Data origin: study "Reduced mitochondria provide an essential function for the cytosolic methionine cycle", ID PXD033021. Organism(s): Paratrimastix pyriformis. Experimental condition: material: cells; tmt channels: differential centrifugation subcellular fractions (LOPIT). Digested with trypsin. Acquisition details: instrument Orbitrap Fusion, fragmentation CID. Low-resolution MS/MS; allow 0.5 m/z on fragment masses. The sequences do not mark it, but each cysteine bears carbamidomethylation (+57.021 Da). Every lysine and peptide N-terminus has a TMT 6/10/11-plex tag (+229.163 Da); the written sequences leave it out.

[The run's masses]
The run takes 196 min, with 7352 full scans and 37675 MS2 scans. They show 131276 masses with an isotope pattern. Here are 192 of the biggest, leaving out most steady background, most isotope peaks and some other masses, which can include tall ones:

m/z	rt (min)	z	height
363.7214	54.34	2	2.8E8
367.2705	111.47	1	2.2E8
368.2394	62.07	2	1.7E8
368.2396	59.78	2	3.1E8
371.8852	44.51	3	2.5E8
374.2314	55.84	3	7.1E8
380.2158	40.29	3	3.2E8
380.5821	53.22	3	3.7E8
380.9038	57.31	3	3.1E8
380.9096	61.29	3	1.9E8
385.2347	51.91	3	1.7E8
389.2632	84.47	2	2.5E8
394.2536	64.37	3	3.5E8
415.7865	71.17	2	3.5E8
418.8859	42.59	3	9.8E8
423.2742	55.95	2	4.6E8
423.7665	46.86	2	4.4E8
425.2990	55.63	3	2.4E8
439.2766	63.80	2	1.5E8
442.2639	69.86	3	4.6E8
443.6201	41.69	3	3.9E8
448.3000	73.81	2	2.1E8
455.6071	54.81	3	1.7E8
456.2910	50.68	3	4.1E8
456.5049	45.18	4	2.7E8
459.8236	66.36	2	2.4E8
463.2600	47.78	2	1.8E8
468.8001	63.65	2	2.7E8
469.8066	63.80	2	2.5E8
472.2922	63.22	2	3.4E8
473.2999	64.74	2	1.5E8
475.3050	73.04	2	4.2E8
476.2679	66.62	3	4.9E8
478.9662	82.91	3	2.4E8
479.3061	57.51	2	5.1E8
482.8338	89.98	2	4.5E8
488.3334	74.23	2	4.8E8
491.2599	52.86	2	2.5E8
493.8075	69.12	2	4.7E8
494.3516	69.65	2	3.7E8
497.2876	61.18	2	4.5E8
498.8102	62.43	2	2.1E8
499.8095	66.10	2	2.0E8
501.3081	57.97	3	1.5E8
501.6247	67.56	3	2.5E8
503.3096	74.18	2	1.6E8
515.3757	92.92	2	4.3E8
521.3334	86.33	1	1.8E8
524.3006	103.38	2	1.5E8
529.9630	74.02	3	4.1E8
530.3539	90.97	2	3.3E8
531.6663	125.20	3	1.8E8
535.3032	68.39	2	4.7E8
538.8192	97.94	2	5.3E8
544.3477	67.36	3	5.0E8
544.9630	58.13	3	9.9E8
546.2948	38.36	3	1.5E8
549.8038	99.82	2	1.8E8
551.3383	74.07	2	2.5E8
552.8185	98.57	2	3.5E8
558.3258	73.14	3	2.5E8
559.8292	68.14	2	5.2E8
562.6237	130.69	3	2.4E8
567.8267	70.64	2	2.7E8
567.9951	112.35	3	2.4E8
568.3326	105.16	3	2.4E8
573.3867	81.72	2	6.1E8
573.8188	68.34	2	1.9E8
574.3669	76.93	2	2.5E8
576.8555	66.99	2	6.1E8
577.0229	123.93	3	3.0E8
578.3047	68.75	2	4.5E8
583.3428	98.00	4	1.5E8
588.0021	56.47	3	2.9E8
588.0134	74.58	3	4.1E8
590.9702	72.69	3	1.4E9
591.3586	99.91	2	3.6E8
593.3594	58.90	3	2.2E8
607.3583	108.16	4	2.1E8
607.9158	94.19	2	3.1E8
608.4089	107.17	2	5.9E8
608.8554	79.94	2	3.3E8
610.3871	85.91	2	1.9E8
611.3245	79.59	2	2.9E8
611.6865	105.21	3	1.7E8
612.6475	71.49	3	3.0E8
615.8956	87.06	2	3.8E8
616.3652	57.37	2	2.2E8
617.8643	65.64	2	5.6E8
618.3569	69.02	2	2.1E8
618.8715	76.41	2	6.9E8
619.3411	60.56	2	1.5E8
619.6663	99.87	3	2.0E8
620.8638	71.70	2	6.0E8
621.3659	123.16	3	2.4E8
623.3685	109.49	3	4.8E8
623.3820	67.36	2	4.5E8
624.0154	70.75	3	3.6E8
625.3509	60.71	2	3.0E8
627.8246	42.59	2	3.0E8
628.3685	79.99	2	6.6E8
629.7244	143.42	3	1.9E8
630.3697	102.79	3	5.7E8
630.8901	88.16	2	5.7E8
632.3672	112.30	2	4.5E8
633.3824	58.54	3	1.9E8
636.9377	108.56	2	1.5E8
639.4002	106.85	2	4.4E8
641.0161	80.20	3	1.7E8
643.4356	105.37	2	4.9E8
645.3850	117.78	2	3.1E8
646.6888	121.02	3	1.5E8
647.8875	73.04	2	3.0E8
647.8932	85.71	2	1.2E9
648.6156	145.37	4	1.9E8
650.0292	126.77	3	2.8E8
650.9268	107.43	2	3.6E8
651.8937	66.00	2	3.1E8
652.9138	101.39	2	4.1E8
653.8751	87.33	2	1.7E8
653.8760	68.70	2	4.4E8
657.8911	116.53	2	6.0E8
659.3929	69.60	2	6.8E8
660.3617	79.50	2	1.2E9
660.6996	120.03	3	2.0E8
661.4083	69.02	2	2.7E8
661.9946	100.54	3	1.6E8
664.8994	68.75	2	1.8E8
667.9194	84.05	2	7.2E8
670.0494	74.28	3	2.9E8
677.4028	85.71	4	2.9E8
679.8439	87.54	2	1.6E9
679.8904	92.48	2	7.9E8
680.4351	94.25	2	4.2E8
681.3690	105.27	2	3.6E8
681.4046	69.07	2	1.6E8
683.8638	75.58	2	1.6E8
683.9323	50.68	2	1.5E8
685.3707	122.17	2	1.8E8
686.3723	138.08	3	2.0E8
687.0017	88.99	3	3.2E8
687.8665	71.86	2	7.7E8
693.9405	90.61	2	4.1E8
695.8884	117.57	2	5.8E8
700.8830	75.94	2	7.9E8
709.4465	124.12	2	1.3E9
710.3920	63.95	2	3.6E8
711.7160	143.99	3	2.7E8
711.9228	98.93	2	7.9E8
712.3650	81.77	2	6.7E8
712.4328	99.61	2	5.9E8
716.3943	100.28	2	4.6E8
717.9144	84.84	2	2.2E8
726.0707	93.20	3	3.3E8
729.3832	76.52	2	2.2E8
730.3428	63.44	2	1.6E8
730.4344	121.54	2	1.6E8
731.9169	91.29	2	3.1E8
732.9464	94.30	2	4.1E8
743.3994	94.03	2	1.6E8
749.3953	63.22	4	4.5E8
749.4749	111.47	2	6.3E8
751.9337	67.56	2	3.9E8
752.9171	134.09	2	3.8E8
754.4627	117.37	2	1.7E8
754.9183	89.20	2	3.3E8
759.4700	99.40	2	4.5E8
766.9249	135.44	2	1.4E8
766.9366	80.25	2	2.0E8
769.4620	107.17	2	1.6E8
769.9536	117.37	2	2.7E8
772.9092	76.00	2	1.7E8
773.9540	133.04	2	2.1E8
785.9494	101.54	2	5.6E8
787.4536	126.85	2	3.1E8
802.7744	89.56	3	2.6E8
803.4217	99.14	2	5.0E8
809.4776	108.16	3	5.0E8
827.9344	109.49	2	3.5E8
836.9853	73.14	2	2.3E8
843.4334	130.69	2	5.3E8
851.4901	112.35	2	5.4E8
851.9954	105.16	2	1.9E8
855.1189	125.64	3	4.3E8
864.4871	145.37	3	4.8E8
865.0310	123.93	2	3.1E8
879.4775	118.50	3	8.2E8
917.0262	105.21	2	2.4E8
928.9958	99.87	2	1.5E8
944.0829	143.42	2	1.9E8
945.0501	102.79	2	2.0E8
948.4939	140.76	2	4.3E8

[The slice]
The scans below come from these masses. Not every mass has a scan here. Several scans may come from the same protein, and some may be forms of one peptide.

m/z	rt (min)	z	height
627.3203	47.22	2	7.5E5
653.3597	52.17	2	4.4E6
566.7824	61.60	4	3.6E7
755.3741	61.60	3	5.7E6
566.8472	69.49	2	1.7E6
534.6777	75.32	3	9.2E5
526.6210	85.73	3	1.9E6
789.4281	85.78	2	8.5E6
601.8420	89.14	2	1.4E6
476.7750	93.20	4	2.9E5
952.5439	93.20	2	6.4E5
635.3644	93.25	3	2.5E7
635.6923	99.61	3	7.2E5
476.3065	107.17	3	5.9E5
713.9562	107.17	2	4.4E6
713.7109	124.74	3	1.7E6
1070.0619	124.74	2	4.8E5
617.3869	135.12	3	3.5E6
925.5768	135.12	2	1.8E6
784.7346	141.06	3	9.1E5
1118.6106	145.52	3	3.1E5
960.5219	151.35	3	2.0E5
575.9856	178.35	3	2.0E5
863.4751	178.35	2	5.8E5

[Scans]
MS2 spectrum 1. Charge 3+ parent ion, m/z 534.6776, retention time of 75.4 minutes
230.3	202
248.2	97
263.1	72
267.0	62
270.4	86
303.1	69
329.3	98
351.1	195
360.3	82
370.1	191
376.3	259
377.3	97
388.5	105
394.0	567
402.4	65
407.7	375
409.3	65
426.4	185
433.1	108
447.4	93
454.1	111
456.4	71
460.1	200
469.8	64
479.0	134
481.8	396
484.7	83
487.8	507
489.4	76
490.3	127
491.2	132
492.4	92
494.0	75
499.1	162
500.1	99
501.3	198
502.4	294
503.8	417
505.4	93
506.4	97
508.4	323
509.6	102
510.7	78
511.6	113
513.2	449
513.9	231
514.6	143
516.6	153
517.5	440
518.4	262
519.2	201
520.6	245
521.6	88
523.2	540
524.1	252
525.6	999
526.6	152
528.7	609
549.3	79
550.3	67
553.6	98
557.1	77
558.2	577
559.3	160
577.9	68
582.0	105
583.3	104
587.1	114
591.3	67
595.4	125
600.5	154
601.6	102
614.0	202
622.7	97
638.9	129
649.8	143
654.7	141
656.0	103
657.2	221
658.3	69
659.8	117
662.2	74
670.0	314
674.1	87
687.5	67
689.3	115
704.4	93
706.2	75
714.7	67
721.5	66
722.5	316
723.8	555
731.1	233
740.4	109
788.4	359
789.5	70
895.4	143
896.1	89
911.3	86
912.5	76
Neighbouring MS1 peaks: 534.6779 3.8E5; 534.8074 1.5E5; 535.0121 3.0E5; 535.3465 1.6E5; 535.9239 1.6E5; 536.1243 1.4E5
ID: unidentified

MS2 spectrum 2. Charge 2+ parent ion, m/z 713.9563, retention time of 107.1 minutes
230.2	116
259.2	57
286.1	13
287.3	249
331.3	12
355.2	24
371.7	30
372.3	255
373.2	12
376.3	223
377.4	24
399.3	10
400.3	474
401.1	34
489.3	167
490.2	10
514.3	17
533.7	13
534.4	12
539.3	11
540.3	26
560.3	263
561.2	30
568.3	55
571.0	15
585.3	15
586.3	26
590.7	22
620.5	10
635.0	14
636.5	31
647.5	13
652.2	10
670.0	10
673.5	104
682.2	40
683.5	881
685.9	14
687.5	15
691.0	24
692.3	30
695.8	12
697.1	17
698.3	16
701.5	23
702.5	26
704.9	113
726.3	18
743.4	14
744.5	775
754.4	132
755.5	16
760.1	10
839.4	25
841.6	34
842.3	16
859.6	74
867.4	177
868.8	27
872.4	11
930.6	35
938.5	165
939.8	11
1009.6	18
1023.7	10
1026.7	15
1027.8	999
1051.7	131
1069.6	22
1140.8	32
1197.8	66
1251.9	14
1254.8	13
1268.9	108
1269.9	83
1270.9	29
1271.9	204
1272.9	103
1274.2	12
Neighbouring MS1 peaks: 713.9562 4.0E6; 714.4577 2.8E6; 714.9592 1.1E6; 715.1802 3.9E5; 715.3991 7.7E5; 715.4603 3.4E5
ID: GLPADAIALK
Certainty: 0.99
Ion assignments: 1027.8 = y8; 683.5 = b5; 744.5 = y5; 400.3 = b2; 560.3 = y3; 372.3 = a2; 287.3 = b1; 376.3 = y1; 867.4 = b7; 489.3 = y2; 938.5 = b8; 754.4 = b6; 1051.7 = b9; 704.9 = prec-H2O++; 673.5 = y4; 859.6 = y6; 259.2 = a1; 568.3 = b4; 930.6 = y7; 401.1 = b2 isotope; 841.6 = y6-H2O; 1140.8 = y9; 561.2 = y3 isotope; 540.3 = a4; 377.4 = y1 isotope; 755.5 = b6 isotope; 490.2 = y2 isotope

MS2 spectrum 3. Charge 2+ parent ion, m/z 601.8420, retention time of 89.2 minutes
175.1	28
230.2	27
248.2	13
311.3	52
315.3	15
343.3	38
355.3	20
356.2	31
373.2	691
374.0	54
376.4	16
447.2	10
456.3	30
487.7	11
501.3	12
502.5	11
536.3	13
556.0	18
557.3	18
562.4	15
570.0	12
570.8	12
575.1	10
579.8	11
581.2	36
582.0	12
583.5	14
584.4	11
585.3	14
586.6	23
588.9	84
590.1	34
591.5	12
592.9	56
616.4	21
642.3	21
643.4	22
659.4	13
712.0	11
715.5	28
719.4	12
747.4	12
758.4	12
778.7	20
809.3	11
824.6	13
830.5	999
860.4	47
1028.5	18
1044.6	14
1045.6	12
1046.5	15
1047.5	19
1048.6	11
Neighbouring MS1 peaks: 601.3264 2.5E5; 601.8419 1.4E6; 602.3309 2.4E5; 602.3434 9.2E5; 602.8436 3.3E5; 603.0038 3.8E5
ID: ILCVDPTR
Certainty: 0.99
Ion assignments: 830.5 = b5; 373.2 = y3; 592.9 = prec-H2O++; 374.0 = y3 isotope; 860.4 = y7; 343.3 = b1; 356.2 = y3-NH3; 456.3 = b2; 175.1 = y1; 715.5 = b4; 616.4 = b3; 355.3 = y3-H2O

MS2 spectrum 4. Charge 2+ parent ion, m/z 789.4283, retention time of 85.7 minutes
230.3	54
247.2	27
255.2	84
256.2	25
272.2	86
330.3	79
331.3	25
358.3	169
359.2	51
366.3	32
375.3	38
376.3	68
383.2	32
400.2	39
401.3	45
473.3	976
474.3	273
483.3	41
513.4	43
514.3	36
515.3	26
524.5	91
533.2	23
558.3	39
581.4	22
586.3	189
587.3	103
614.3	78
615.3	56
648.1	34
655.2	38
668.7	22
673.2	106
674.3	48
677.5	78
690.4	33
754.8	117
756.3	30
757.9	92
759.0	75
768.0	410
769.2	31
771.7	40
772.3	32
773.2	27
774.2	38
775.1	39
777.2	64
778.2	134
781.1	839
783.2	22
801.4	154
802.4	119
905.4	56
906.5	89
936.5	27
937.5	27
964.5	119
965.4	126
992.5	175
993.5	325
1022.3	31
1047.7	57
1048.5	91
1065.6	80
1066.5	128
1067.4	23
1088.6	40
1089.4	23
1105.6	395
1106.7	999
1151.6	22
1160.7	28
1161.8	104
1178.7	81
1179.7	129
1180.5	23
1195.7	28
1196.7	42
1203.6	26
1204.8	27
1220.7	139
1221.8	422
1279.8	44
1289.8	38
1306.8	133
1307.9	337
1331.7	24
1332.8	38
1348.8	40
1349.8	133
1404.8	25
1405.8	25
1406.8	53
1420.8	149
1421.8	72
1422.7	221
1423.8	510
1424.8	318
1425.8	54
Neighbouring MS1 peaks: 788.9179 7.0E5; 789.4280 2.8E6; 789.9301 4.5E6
ID: QDLSQYTLQPR
Certainty: 0.99
Ion assignments: 473.3 = b2; 1105.6 = y9; 474.3 = b2 isotope; 586.3 = b3; 992.5 = y8; 358.3 = b1; 801.4 = b5; 1220.7 = y10; 1306.8 = b9; 964.5 = b6; 1048.5 = b7-NH3; 272.2 = y2; 255.2 = y2-NH3; 1178.7 = b8; 1065.6 = b7; 614.3 = y5; 905.4 = y7; 359.2 = b1 isotope; 513.4 = y4; 1088.6 = y9-NH3; 558.3 = a3; 400.2 = y3; 1289.8 = b9-NH3; 383.2 = y3-NH3; 1160.7 = b8-H2O; 936.5 = a6; 1203.6 = y10-NH3; 1089.4 = y9-NH3 isotope

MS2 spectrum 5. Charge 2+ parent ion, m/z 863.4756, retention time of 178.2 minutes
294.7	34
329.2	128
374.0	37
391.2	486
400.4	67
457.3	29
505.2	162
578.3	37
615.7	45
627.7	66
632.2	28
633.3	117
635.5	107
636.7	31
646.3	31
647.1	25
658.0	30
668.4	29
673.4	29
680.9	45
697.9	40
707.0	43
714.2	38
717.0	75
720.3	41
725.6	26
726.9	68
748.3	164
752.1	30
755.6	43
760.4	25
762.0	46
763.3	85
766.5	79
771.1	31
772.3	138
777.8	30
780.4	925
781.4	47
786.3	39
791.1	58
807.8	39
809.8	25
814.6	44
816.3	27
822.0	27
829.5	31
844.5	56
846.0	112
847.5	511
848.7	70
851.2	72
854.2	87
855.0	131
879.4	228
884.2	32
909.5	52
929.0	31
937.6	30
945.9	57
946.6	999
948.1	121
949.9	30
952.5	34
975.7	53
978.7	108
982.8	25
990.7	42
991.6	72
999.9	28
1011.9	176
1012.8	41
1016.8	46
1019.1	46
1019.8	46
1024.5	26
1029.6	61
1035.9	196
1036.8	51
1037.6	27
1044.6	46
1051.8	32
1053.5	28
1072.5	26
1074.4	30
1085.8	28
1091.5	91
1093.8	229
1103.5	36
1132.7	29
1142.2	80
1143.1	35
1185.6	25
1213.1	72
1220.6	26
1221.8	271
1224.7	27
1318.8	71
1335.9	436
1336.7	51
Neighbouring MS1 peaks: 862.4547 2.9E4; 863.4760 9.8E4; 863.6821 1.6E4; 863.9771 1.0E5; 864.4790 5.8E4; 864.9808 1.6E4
ID: EYLLVVFQNPQF
Certainty: 0.99
Ion assignments: 946.6 = b6; 780.4 = y6; 847.5 = b5; 391.2 = y3; 1335.9 = b9; 1221.8 = b8; 1093.8 = b7; 879.4 = y7; 748.3 = b4; 505.2 = y4; 633.3 = y5; 978.7 = y8; 635.5 = b3; 1091.5 = y9; 763.3 = y6-NH3; 1318.8 = b9-NH3; 848.7 = b5 isotope; 781.4 = y6 isotope; 829.5 = b5-H2O

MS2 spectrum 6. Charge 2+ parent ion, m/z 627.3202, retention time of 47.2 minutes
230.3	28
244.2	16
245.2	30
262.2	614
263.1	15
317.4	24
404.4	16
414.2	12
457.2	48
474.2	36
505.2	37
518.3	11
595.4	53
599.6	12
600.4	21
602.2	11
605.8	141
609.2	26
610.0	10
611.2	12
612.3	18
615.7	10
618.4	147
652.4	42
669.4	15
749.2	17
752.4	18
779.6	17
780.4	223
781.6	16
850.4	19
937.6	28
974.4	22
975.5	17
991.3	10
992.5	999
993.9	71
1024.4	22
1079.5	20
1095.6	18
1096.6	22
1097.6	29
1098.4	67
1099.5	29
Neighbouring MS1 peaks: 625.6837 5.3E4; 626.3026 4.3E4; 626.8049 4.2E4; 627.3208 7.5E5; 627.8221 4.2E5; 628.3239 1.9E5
ID: no reliable match

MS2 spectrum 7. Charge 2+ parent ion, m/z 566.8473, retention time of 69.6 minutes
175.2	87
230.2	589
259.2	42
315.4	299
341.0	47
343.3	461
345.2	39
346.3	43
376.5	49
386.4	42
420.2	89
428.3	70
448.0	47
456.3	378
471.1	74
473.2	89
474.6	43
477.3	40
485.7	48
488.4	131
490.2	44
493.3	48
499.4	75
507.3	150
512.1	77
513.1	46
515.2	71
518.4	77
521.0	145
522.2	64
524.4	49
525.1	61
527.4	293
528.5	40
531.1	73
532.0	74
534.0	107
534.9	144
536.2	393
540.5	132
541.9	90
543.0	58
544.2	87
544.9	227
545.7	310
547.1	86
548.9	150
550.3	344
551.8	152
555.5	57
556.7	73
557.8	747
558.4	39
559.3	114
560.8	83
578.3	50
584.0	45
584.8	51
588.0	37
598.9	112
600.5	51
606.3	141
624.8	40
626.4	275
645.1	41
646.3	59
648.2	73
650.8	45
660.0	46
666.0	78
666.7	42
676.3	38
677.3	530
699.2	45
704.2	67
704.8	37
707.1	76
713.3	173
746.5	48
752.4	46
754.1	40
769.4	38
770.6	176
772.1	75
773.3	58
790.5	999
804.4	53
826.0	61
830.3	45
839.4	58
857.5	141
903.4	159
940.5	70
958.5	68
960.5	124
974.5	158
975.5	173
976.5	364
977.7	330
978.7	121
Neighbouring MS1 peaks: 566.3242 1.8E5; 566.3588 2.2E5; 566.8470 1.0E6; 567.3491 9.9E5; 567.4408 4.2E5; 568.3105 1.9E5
ID: IIAVSGSTR
Certainty: 0.99
Ion assignments: 790.5 = y8; 557.8 = prec-H2O++; 677.3 = y7; 343.3 = b1; 456.3 = b2; 315.4 = a1; 527.4 = b3; 626.4 = b4; 770.6 = b6; 507.3 = y5; 857.5 = b7; 606.3 = y6; 420.2 = y4; 175.2 = y1; 499.4 = a3; 428.3 = a2; 940.5 = b8-H2O; 958.5 = b8; 752.4 = b6-H2O; 490.2 = y5-NH3; 259.2 = y2-NH3; 528.5 = b3 isotope; 345.2 = y3-H2O

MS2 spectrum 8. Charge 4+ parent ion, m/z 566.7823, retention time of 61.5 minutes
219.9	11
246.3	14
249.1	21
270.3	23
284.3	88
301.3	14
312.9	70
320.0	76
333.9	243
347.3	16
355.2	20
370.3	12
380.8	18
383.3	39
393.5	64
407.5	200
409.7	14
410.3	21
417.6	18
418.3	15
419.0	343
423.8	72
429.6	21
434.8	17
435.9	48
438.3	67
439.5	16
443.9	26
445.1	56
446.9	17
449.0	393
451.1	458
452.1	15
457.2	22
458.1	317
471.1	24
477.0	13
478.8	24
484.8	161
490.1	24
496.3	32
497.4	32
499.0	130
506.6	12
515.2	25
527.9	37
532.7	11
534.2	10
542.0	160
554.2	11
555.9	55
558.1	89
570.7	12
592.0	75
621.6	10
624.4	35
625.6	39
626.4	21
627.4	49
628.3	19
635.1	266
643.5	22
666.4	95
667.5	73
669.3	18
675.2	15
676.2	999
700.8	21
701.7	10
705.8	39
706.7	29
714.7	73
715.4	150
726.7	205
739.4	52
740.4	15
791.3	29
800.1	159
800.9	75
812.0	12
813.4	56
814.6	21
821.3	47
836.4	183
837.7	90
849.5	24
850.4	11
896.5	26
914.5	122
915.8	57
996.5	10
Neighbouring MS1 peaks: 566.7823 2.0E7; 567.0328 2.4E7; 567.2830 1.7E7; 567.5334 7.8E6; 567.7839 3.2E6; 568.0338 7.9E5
ID: AHEVFTPAGECPN[Deamidated]GAIHAR
Certainty: 0.98
Ion assignments: 676.2 = y13++; 451.1 = y13+++; 419.0 = y8++ or y12+++; 458.1 = b6++; 635.1 = b10++; 333.9 = b4++; 726.7 = y14++; 407.5 = b5++; 836.4 = y8; 484.8 = y14+++; 542.0 = b8++; 800.1 = y15++; 499.0 = y9++; 914.5 = b6; 666.4 = b4; 284.3 = b3++ or y5++; 592.0 = y11++; 438.3 = b2; 813.4 = b5; 739.4 = y7; 627.4 = y12++; 383.3 = y3; 624.4 = y6; 496.3 = y4; 896.5 = b6-H2O; 410.3 = a2; 439.5 = b2 isotope; 740.4 = y7 isotope

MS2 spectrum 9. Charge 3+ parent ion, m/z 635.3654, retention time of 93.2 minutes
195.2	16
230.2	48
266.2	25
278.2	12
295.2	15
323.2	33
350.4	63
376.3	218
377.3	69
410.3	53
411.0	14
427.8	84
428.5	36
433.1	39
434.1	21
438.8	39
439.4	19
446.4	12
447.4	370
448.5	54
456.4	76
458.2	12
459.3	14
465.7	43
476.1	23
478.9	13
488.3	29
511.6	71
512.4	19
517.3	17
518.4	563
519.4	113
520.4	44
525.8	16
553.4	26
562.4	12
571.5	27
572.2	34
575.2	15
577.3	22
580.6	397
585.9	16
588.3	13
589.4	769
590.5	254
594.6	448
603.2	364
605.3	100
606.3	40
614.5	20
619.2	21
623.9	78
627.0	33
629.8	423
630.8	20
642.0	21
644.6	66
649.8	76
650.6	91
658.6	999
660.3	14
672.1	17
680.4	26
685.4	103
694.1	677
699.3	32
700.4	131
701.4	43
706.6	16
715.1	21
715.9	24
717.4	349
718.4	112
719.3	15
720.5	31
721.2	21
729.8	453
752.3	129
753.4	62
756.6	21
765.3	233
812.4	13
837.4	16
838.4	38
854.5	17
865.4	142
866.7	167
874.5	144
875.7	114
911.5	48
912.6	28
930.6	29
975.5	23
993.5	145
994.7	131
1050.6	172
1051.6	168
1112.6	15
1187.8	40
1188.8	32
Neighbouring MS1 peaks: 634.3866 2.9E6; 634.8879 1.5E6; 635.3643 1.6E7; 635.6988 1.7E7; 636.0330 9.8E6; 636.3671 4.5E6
ID: FVEFIQGHQAAAK
Certainty: 0.99
Ion assignments: 658.6 = b9++; 589.4 = y4; 694.1 = b10++; 518.4 = y3; 729.8 = b11++; 594.6 = b8++; 447.4 = y2; 717.4 = y5; 590.5 = y4 isotope; 765.3 = b12++; 376.3 = y1; 1050.6 = b7; 993.5 = b6; 865.4 = b5; 700.4 = y5-NH3; 752.3 = b4; 519.4 = y3 isotope; 718.4 = y5 isotope; 605.3 = b3; 650.6 = y10++; 427.8 = y6++; 456.4 = y7++; 753.4 = b4 isotope; 448.5 = y2 isotope; 911.5 = y7; 701.4 = y5-NH3 isotope; 606.3 = b3 isotope; 1187.8 = b8; 1188.8 = b8 isotope; 912.6 = y7 isotope; 975.5 = b6-H2O; 715.1 = y11++; 854.5 = y6

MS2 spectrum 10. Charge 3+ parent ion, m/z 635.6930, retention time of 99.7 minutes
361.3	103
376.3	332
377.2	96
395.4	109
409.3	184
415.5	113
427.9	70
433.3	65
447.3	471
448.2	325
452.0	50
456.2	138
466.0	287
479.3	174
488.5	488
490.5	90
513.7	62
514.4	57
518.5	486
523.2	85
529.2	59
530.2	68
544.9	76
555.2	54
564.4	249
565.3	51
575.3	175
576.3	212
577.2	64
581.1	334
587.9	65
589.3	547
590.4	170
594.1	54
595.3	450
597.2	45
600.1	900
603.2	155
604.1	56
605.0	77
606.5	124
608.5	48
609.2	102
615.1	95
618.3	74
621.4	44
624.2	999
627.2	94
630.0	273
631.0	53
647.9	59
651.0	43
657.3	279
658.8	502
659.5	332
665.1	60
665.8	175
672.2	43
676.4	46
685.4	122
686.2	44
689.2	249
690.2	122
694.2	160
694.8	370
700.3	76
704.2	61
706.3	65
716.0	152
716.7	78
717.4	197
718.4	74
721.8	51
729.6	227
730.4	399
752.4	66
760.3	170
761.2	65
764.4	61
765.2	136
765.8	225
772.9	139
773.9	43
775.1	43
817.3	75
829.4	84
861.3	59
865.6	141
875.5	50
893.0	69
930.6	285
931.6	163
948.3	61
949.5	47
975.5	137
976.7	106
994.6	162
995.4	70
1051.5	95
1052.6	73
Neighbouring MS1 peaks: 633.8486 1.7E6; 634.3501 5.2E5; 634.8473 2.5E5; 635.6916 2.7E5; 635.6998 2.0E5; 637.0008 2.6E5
Compared with scan 9, the neutral mass is about 0.98 Da heavier. Shared peaks include that scan's b9++, y1, y2, y3, y4, y5, y7++ and y10++.
ID: FVEFIQ[Deamidated]GHQAAAK
Certainty: 0.99
Ion assignments: 589.3 = y4; 658.8 = b9++; 518.5 = y3; 447.3 = y2; 595.3 = b8++; 694.8 = b10++; 376.3 = y1; 630.0 = prec-H2O+++; 717.4 = y5; 590.4 = y4 isotope; 994.6 = b6; 865.6 = b5; 456.2 = y7++; 765.2 = y12++; 685.4 = b10-H2O++; 1051.5 = b7; 718.4 = y5 isotope; 1052.6 = b7 isotope; 995.4 = b6 isotope; 752.4 = b4; 651.0 = y10++

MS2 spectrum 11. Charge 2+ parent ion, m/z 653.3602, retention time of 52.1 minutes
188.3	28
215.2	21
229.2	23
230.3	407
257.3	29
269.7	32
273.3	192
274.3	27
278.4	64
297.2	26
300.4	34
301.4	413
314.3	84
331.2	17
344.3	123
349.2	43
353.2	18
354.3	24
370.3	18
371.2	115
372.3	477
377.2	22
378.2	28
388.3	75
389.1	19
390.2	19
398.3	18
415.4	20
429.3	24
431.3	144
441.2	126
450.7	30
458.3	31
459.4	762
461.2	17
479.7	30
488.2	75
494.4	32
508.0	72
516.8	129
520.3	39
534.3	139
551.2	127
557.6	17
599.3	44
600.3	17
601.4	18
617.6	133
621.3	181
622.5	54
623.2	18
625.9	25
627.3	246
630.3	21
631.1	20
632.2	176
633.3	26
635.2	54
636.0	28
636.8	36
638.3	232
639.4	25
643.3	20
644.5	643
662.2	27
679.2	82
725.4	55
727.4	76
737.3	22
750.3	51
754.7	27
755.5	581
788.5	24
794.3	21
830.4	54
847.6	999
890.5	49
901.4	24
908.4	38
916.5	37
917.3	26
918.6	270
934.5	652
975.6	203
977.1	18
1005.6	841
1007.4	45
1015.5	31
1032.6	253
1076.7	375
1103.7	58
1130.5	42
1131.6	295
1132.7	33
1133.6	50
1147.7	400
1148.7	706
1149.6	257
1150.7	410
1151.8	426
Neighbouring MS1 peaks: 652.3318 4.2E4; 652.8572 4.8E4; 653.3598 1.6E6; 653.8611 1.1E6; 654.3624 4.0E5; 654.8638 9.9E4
ID: AASPAQYGGVR
Certainty: 0.99
Ion assignments: 847.6 = y8; 1005.6 = y10; 459.4 = b3; 934.5 = y9; 644.5 = prec-H2O++; 755.5 = b6; 372.3 = b2; 301.4 = b1; 1131.6 = b10; 918.6 = b7; 1032.6 = b9; 975.6 = b8; 273.3 = a1; 431.3 = a3; 534.3 = y5-NH3; 551.2 = y5; 441.2 = b3-H2O; 344.3 = a2; 371.2 = y4-NH3; 314.3 = y3-NH3; 388.3 = y4; 1103.7 = a10; 830.4 = y8-NH3; 916.5 = y9-H2O; 1132.7 = b10 isotope; 1015.5 = b9-NH3; 257.3 = y2-NH3; 274.3 = y2; 354.3 = b2-H2O; 389.1 = y4 isotope; 370.3 = y4-H2O; 331.2 = y3

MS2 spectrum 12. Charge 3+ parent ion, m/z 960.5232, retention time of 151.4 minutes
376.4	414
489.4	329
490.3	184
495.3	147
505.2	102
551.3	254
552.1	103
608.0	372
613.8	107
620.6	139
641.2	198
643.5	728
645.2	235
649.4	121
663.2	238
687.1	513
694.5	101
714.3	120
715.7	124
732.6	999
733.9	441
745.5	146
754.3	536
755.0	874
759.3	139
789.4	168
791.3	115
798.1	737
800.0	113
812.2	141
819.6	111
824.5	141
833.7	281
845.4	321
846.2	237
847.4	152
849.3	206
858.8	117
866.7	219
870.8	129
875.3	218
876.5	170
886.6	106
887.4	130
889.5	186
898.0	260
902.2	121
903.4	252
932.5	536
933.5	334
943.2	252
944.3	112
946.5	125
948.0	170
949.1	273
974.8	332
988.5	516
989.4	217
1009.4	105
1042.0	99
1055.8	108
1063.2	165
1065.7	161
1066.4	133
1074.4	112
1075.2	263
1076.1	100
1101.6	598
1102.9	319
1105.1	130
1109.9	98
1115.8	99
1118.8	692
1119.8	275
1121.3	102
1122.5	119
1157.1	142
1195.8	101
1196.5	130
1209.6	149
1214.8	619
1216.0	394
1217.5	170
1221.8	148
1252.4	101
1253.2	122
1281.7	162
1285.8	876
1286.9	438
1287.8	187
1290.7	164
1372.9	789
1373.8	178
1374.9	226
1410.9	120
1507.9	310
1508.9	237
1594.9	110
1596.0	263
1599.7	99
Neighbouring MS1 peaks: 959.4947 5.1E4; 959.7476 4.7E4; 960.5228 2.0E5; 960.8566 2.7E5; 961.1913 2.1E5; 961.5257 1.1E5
ID: LAECDGILIASPEYN[Deamidated]ASISGVLK
Certainty: 0.95
Ion assignments: 732.6 = y5; 1285.8 = b10; 1372.9 = b11; 798.1 = y13++; 1118.8 = y9; 1214.8 = b9; 1101.6 = b8; 754.3 = y12++; 932.5 = y7; 988.5 = b7; 687.1 = b11++; 1286.9 = b10 isotope; 376.4 = y1; 1216.0 = b9 isotope; 933.5 = y7 isotope; 974.8 = b16++; 489.4 = y2; 845.4 = y6; 1507.9 = y12; 833.7 = y14++; 1119.8 = y9 isotope; 1508.9 = y12 isotope; 875.3 = b6; 989.4 = b7 isotope; 1373.8 = b11 isotope; 1281.7 = y10; 1196.5 = b21++; 946.5 = y16++; 1410.9 = y11; 800.0 = b13++; 1594.9 = y13

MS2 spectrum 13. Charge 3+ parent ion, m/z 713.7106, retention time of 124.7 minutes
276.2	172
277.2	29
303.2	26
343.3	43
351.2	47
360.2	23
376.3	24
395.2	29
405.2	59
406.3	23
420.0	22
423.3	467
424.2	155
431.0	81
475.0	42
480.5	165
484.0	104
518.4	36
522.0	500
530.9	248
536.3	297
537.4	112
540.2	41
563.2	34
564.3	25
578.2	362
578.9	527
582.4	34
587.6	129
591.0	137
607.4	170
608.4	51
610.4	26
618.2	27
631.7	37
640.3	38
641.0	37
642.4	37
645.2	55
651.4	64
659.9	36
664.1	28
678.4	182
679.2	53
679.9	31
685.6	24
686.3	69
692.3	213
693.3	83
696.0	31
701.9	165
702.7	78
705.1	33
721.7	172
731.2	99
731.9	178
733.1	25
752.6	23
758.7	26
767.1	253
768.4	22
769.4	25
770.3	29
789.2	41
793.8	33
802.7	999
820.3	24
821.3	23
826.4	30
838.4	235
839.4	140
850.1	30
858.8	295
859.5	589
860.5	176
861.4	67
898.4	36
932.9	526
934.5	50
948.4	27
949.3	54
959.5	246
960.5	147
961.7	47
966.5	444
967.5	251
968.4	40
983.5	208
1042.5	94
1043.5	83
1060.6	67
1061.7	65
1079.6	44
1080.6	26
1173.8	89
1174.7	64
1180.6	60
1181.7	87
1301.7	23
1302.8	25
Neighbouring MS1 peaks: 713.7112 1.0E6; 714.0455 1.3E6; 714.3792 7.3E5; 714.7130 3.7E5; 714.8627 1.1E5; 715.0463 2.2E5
ID: TTMEPAVTIQCAALFTR
Certainty: 0.99
Ion assignments: 802.7 = b13++; 932.9 = b15++; 522.0 = b8-H2O++; 423.3 = y3; 966.5 = y8; 578.2 = b9-H2O++; 536.3 = y4; 858.8 = b14++; 767.1 = b12++; 967.5 = y8 isotope; 530.9 = b8++; 959.5 = b7; 838.4 = y7; 692.3 = b4; 983.5 = b16++; 678.4 = y6; 731.9 = b11++; 276.2 = y2; 607.4 = y5; 480.5 = b7++; 424.2 = y3 isotope; 960.5 = b7 isotope; 839.4 = y7 isotope; 591.0 = y10++; 587.6 = b9++; 537.4 = y4 isotope; 484.0 = y8++; 1042.5 = b8-H2O; 1173.8 = b9; 693.3 = b4 isotope; 1060.6 = b8; 1174.7 = b9 isotope; 651.4 = b10++; 1180.6 = y10; 405.2 = y3-H2O; 679.2 = y6 isotope; 608.4 = y5 isotope; 1079.6 = y9; 540.2 = y9++; 640.3 = y11++; 563.2 = b3; 1080.6 = y9 isotope; 1301.7 = b10

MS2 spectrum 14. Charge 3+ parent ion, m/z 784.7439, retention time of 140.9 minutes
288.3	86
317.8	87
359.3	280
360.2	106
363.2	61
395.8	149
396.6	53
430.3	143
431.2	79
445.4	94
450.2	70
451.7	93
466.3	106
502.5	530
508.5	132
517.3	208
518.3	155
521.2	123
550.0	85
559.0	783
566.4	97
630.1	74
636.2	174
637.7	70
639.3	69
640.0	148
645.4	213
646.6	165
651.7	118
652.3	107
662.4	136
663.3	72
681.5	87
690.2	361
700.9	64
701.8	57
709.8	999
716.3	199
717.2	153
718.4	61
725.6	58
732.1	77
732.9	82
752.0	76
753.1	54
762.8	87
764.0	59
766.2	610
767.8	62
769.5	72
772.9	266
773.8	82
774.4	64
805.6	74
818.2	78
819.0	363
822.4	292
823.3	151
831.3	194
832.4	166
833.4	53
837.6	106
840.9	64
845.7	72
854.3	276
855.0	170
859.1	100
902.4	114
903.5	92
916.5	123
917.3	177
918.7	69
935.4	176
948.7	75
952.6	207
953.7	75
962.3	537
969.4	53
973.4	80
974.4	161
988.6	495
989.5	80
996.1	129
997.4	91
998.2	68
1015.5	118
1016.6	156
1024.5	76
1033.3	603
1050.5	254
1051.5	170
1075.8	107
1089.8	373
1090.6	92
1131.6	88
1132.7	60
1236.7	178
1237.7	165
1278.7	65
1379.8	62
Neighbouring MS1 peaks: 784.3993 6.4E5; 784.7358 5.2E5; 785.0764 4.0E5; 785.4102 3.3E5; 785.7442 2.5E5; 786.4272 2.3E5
ID: VHPVQVNLWDIWDASGMR
Certainty: 0.99
Ion assignments: 709.8 = b10++; 559.0 = b8++; 766.2 = b11++; 502.5 = b7++; 1089.8 = b17++; 822.4 = y7; 1050.5 = y9; 1236.7 = y10; 935.4 = y8; 636.2 = y6; 1051.5 = y9 isotope; 1237.7 = y10 isotope; 823.3 = y7 isotope; 395.8 = b5++; 662.4 = b4; 521.2 = y5; 916.5 = b13++; 466.3 = b2; 859.1 = b12++; 445.4 = b6++; 663.3 = b4 isotope; 450.2 = y4; 363.2 = y3

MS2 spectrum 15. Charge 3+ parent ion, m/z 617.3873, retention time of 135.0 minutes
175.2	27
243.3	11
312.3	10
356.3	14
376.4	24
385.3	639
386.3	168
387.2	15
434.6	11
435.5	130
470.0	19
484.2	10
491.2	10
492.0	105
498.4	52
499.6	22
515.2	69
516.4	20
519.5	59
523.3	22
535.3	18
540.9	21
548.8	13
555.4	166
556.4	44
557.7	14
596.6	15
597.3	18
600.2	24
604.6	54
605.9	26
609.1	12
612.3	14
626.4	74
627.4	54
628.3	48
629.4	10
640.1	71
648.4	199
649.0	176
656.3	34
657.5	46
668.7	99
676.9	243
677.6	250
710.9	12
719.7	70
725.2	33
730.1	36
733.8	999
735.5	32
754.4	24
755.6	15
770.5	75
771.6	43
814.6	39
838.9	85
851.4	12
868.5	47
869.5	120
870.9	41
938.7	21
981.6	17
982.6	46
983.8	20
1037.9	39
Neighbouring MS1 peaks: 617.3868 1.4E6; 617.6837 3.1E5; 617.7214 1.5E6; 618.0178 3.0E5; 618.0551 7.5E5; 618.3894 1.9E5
ID: GVTGLIVLNQAGIPIR
Certainty: 0.99
Ion assignments: 733.8 = b13++; 385.3 = y3; 676.9 = b12++; 648.4 = b11++; 555.4 = y5; 869.5 = b7; 492.0 = b8++; 838.9 = b15++; 770.5 = b6; 626.4 = y6; 498.4 = y4; 868.5 = y8; 982.6 = b8; 657.5 = b5; 556.4 = y5 isotope; 771.6 = b6 isotope; 175.2 = y1; 754.4 = y7; 499.6 = y4 isotope; 540.9 = y10++; 983.8 = b8 isotope; 755.6 = y7 isotope

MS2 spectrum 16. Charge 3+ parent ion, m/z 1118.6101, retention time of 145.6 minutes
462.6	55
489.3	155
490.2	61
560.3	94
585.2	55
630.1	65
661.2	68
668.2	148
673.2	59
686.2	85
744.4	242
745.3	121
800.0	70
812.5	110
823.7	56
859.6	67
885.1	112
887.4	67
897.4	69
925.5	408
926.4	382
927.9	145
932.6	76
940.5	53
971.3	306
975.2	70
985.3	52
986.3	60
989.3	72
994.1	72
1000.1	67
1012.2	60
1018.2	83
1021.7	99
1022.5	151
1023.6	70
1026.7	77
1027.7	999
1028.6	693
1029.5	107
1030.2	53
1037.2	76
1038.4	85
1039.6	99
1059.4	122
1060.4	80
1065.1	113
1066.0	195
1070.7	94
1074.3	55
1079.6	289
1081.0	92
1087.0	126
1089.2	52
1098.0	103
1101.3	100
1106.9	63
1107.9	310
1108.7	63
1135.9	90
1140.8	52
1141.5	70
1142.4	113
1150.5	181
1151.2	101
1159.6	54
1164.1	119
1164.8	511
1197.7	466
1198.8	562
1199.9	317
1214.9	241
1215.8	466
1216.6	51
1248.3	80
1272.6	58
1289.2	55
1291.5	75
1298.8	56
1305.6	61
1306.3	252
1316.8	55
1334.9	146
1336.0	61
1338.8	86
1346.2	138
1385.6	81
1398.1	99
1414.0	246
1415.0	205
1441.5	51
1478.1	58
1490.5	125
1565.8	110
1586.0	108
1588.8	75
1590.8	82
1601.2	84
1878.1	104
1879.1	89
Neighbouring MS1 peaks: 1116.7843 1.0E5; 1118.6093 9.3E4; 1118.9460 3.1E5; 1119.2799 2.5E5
Relative to scan 2, the neutral mass is about 1926.91 Da heavier. The peaks in common include scan 2's y2, y3, y5, y6, y8 and y9.
ID: LNQLNLPLYDGDYEAAHGLPADAIALK
Certainty: 0.99
Ion assignments: 1027.7 = y8; 1197.7 = y10; 925.5 = b6; 1107.9 = b18++; 971.3 = y17++; 744.4 = y5; 489.3 = y2; 1022.5 = b7; 668.2 = y11++; 1334.9 = y11; 745.3 = y5 isotope; 1164.1 = b19++; 885.1 = y15++; 812.5 = b5; 1586.0 = b12; 1878.1 = b14; 1398.1 = b24++; 560.3 = y3; 1135.9 = b8; 1879.1 = b14 isotope; 686.2 = y18+++; 1385.6 = y24++; 1248.3 = b21++; 1588.8 = y14-NH3; 975.2 = b15++; 1023.6 = b7 isotope; 859.6 = y6; 1305.6 = b22++; 490.2 = y2 isotope; 1336.0 = y11 isotope; 1298.8 = b9; 585.2 = b3; 1316.8 = y11-H2O; 1140.8 = y9

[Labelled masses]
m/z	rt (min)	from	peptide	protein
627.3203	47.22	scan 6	unknown	-
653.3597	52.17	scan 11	AASPAQYGGVR	NADPH-dependent oxidoreductase (A0ABQ8UXJ1)
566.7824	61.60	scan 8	AHEVFTPAGECPN[Deamidated]GAIHAR	NADPH-dependent oxidoreductase (A0ABQ8UXJ1)
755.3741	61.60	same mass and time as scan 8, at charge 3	AHEVFTPAGECPN[Deamidated]GAIHAR	NADPH-dependent oxidoreductase (A0ABQ8UXJ1)
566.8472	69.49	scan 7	IIAVSGSTR	NADPH-dependent oxidoreductase (A0ABQ8UXJ1)
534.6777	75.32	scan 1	unknown	-
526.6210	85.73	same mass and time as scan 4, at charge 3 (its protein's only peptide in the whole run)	QDLSQYTLQPR	Ribonucleases P/MRP protein subunit RPP25 (A0ABQ8UJH5) (rests on one peptide)
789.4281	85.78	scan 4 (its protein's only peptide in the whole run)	QDLSQYTLQPR	Ribonucleases P/MRP protein subunit RPP25 (A0ABQ8UJH5) (rests on one peptide)
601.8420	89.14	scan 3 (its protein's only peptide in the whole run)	ILCVDPTR	non-specific serine/threonine protein kinase (A0ABQ8UBR8) (rests on one peptide)
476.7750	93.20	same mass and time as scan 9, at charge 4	FVEFIQGHQAAAK	NADPH-dependent oxidoreductase (A0ABQ8UXJ1)
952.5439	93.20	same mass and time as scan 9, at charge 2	FVEFIQGHQAAAK	NADPH-dependent oxidoreductase (A0ABQ8UXJ1)
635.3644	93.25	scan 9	FVEFIQGHQAAAK	NADPH-dependent oxidoreductase (A0ABQ8UXJ1)
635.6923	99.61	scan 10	FVEFIQ[Deamidated]GHQAAAK	NADPH-dependent oxidoreductase (A0ABQ8UXJ1)
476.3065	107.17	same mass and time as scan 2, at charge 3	GLPADAIALK	NADPH-dependent oxidoreductase (A0ABQ8UXJ1)
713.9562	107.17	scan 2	GLPADAIALK	NADPH-dependent oxidoreductase (A0ABQ8UXJ1)
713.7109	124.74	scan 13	TTMEPAVTIQCAALFTR	Dynein light chain roadblock (A0ABQ8URF1)
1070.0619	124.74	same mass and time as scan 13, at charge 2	TTMEPAVTIQCAALFTR	Dynein light chain roadblock (A0ABQ8URF1)
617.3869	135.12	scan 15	GVTGLIVLNQAGIPIR	Dynein light chain roadblock (A0ABQ8URF1)
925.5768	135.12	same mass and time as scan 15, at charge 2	GVTGLIVLNQAGIPIR	Dynein light chain roadblock (A0ABQ8URF1)
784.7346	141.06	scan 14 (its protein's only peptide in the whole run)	VHPVQVNLWDIWDASGMR	THO complex subunit 2 (A0ABQ8US96) (rests on one peptide)
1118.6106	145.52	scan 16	LNQLNLPLYDGDYEAAHGLPADAIALK	NADPH-dependent oxidoreductase (A0ABQ8UXJ1)
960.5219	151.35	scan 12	LAECDGILIASPEYN[Deamidated]ASISGVLK	NADPH-dependent oxidoreductase (A0ABQ8UXJ1)
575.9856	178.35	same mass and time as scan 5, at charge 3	EYLLVVFQNPQF	Dynein light chain roadblock (A0ABQ8URF1)
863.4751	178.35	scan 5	EYLLVVFQNPQF	Dynein light chain roadblock (A0ABQ8URF1)

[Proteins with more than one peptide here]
- Scans 2, 7, 8, 9, 10, 11, 12 and 16: 7 peptides of NADPH-dependent oxidoreductase (PAPYR_896, A0ABQ8UXJ1). These scans cover residues 4-12, 40-66, 69-91, 122-132, 162-180 and 188-200 of its 201 residues.
- Scans 5, 13 and 15: 3 peptides of Dynein light chain roadblock (PAPYR_4000, A0ABQ8URF1). These scans cover residues 16-48 and 85-96 of its 96 residues.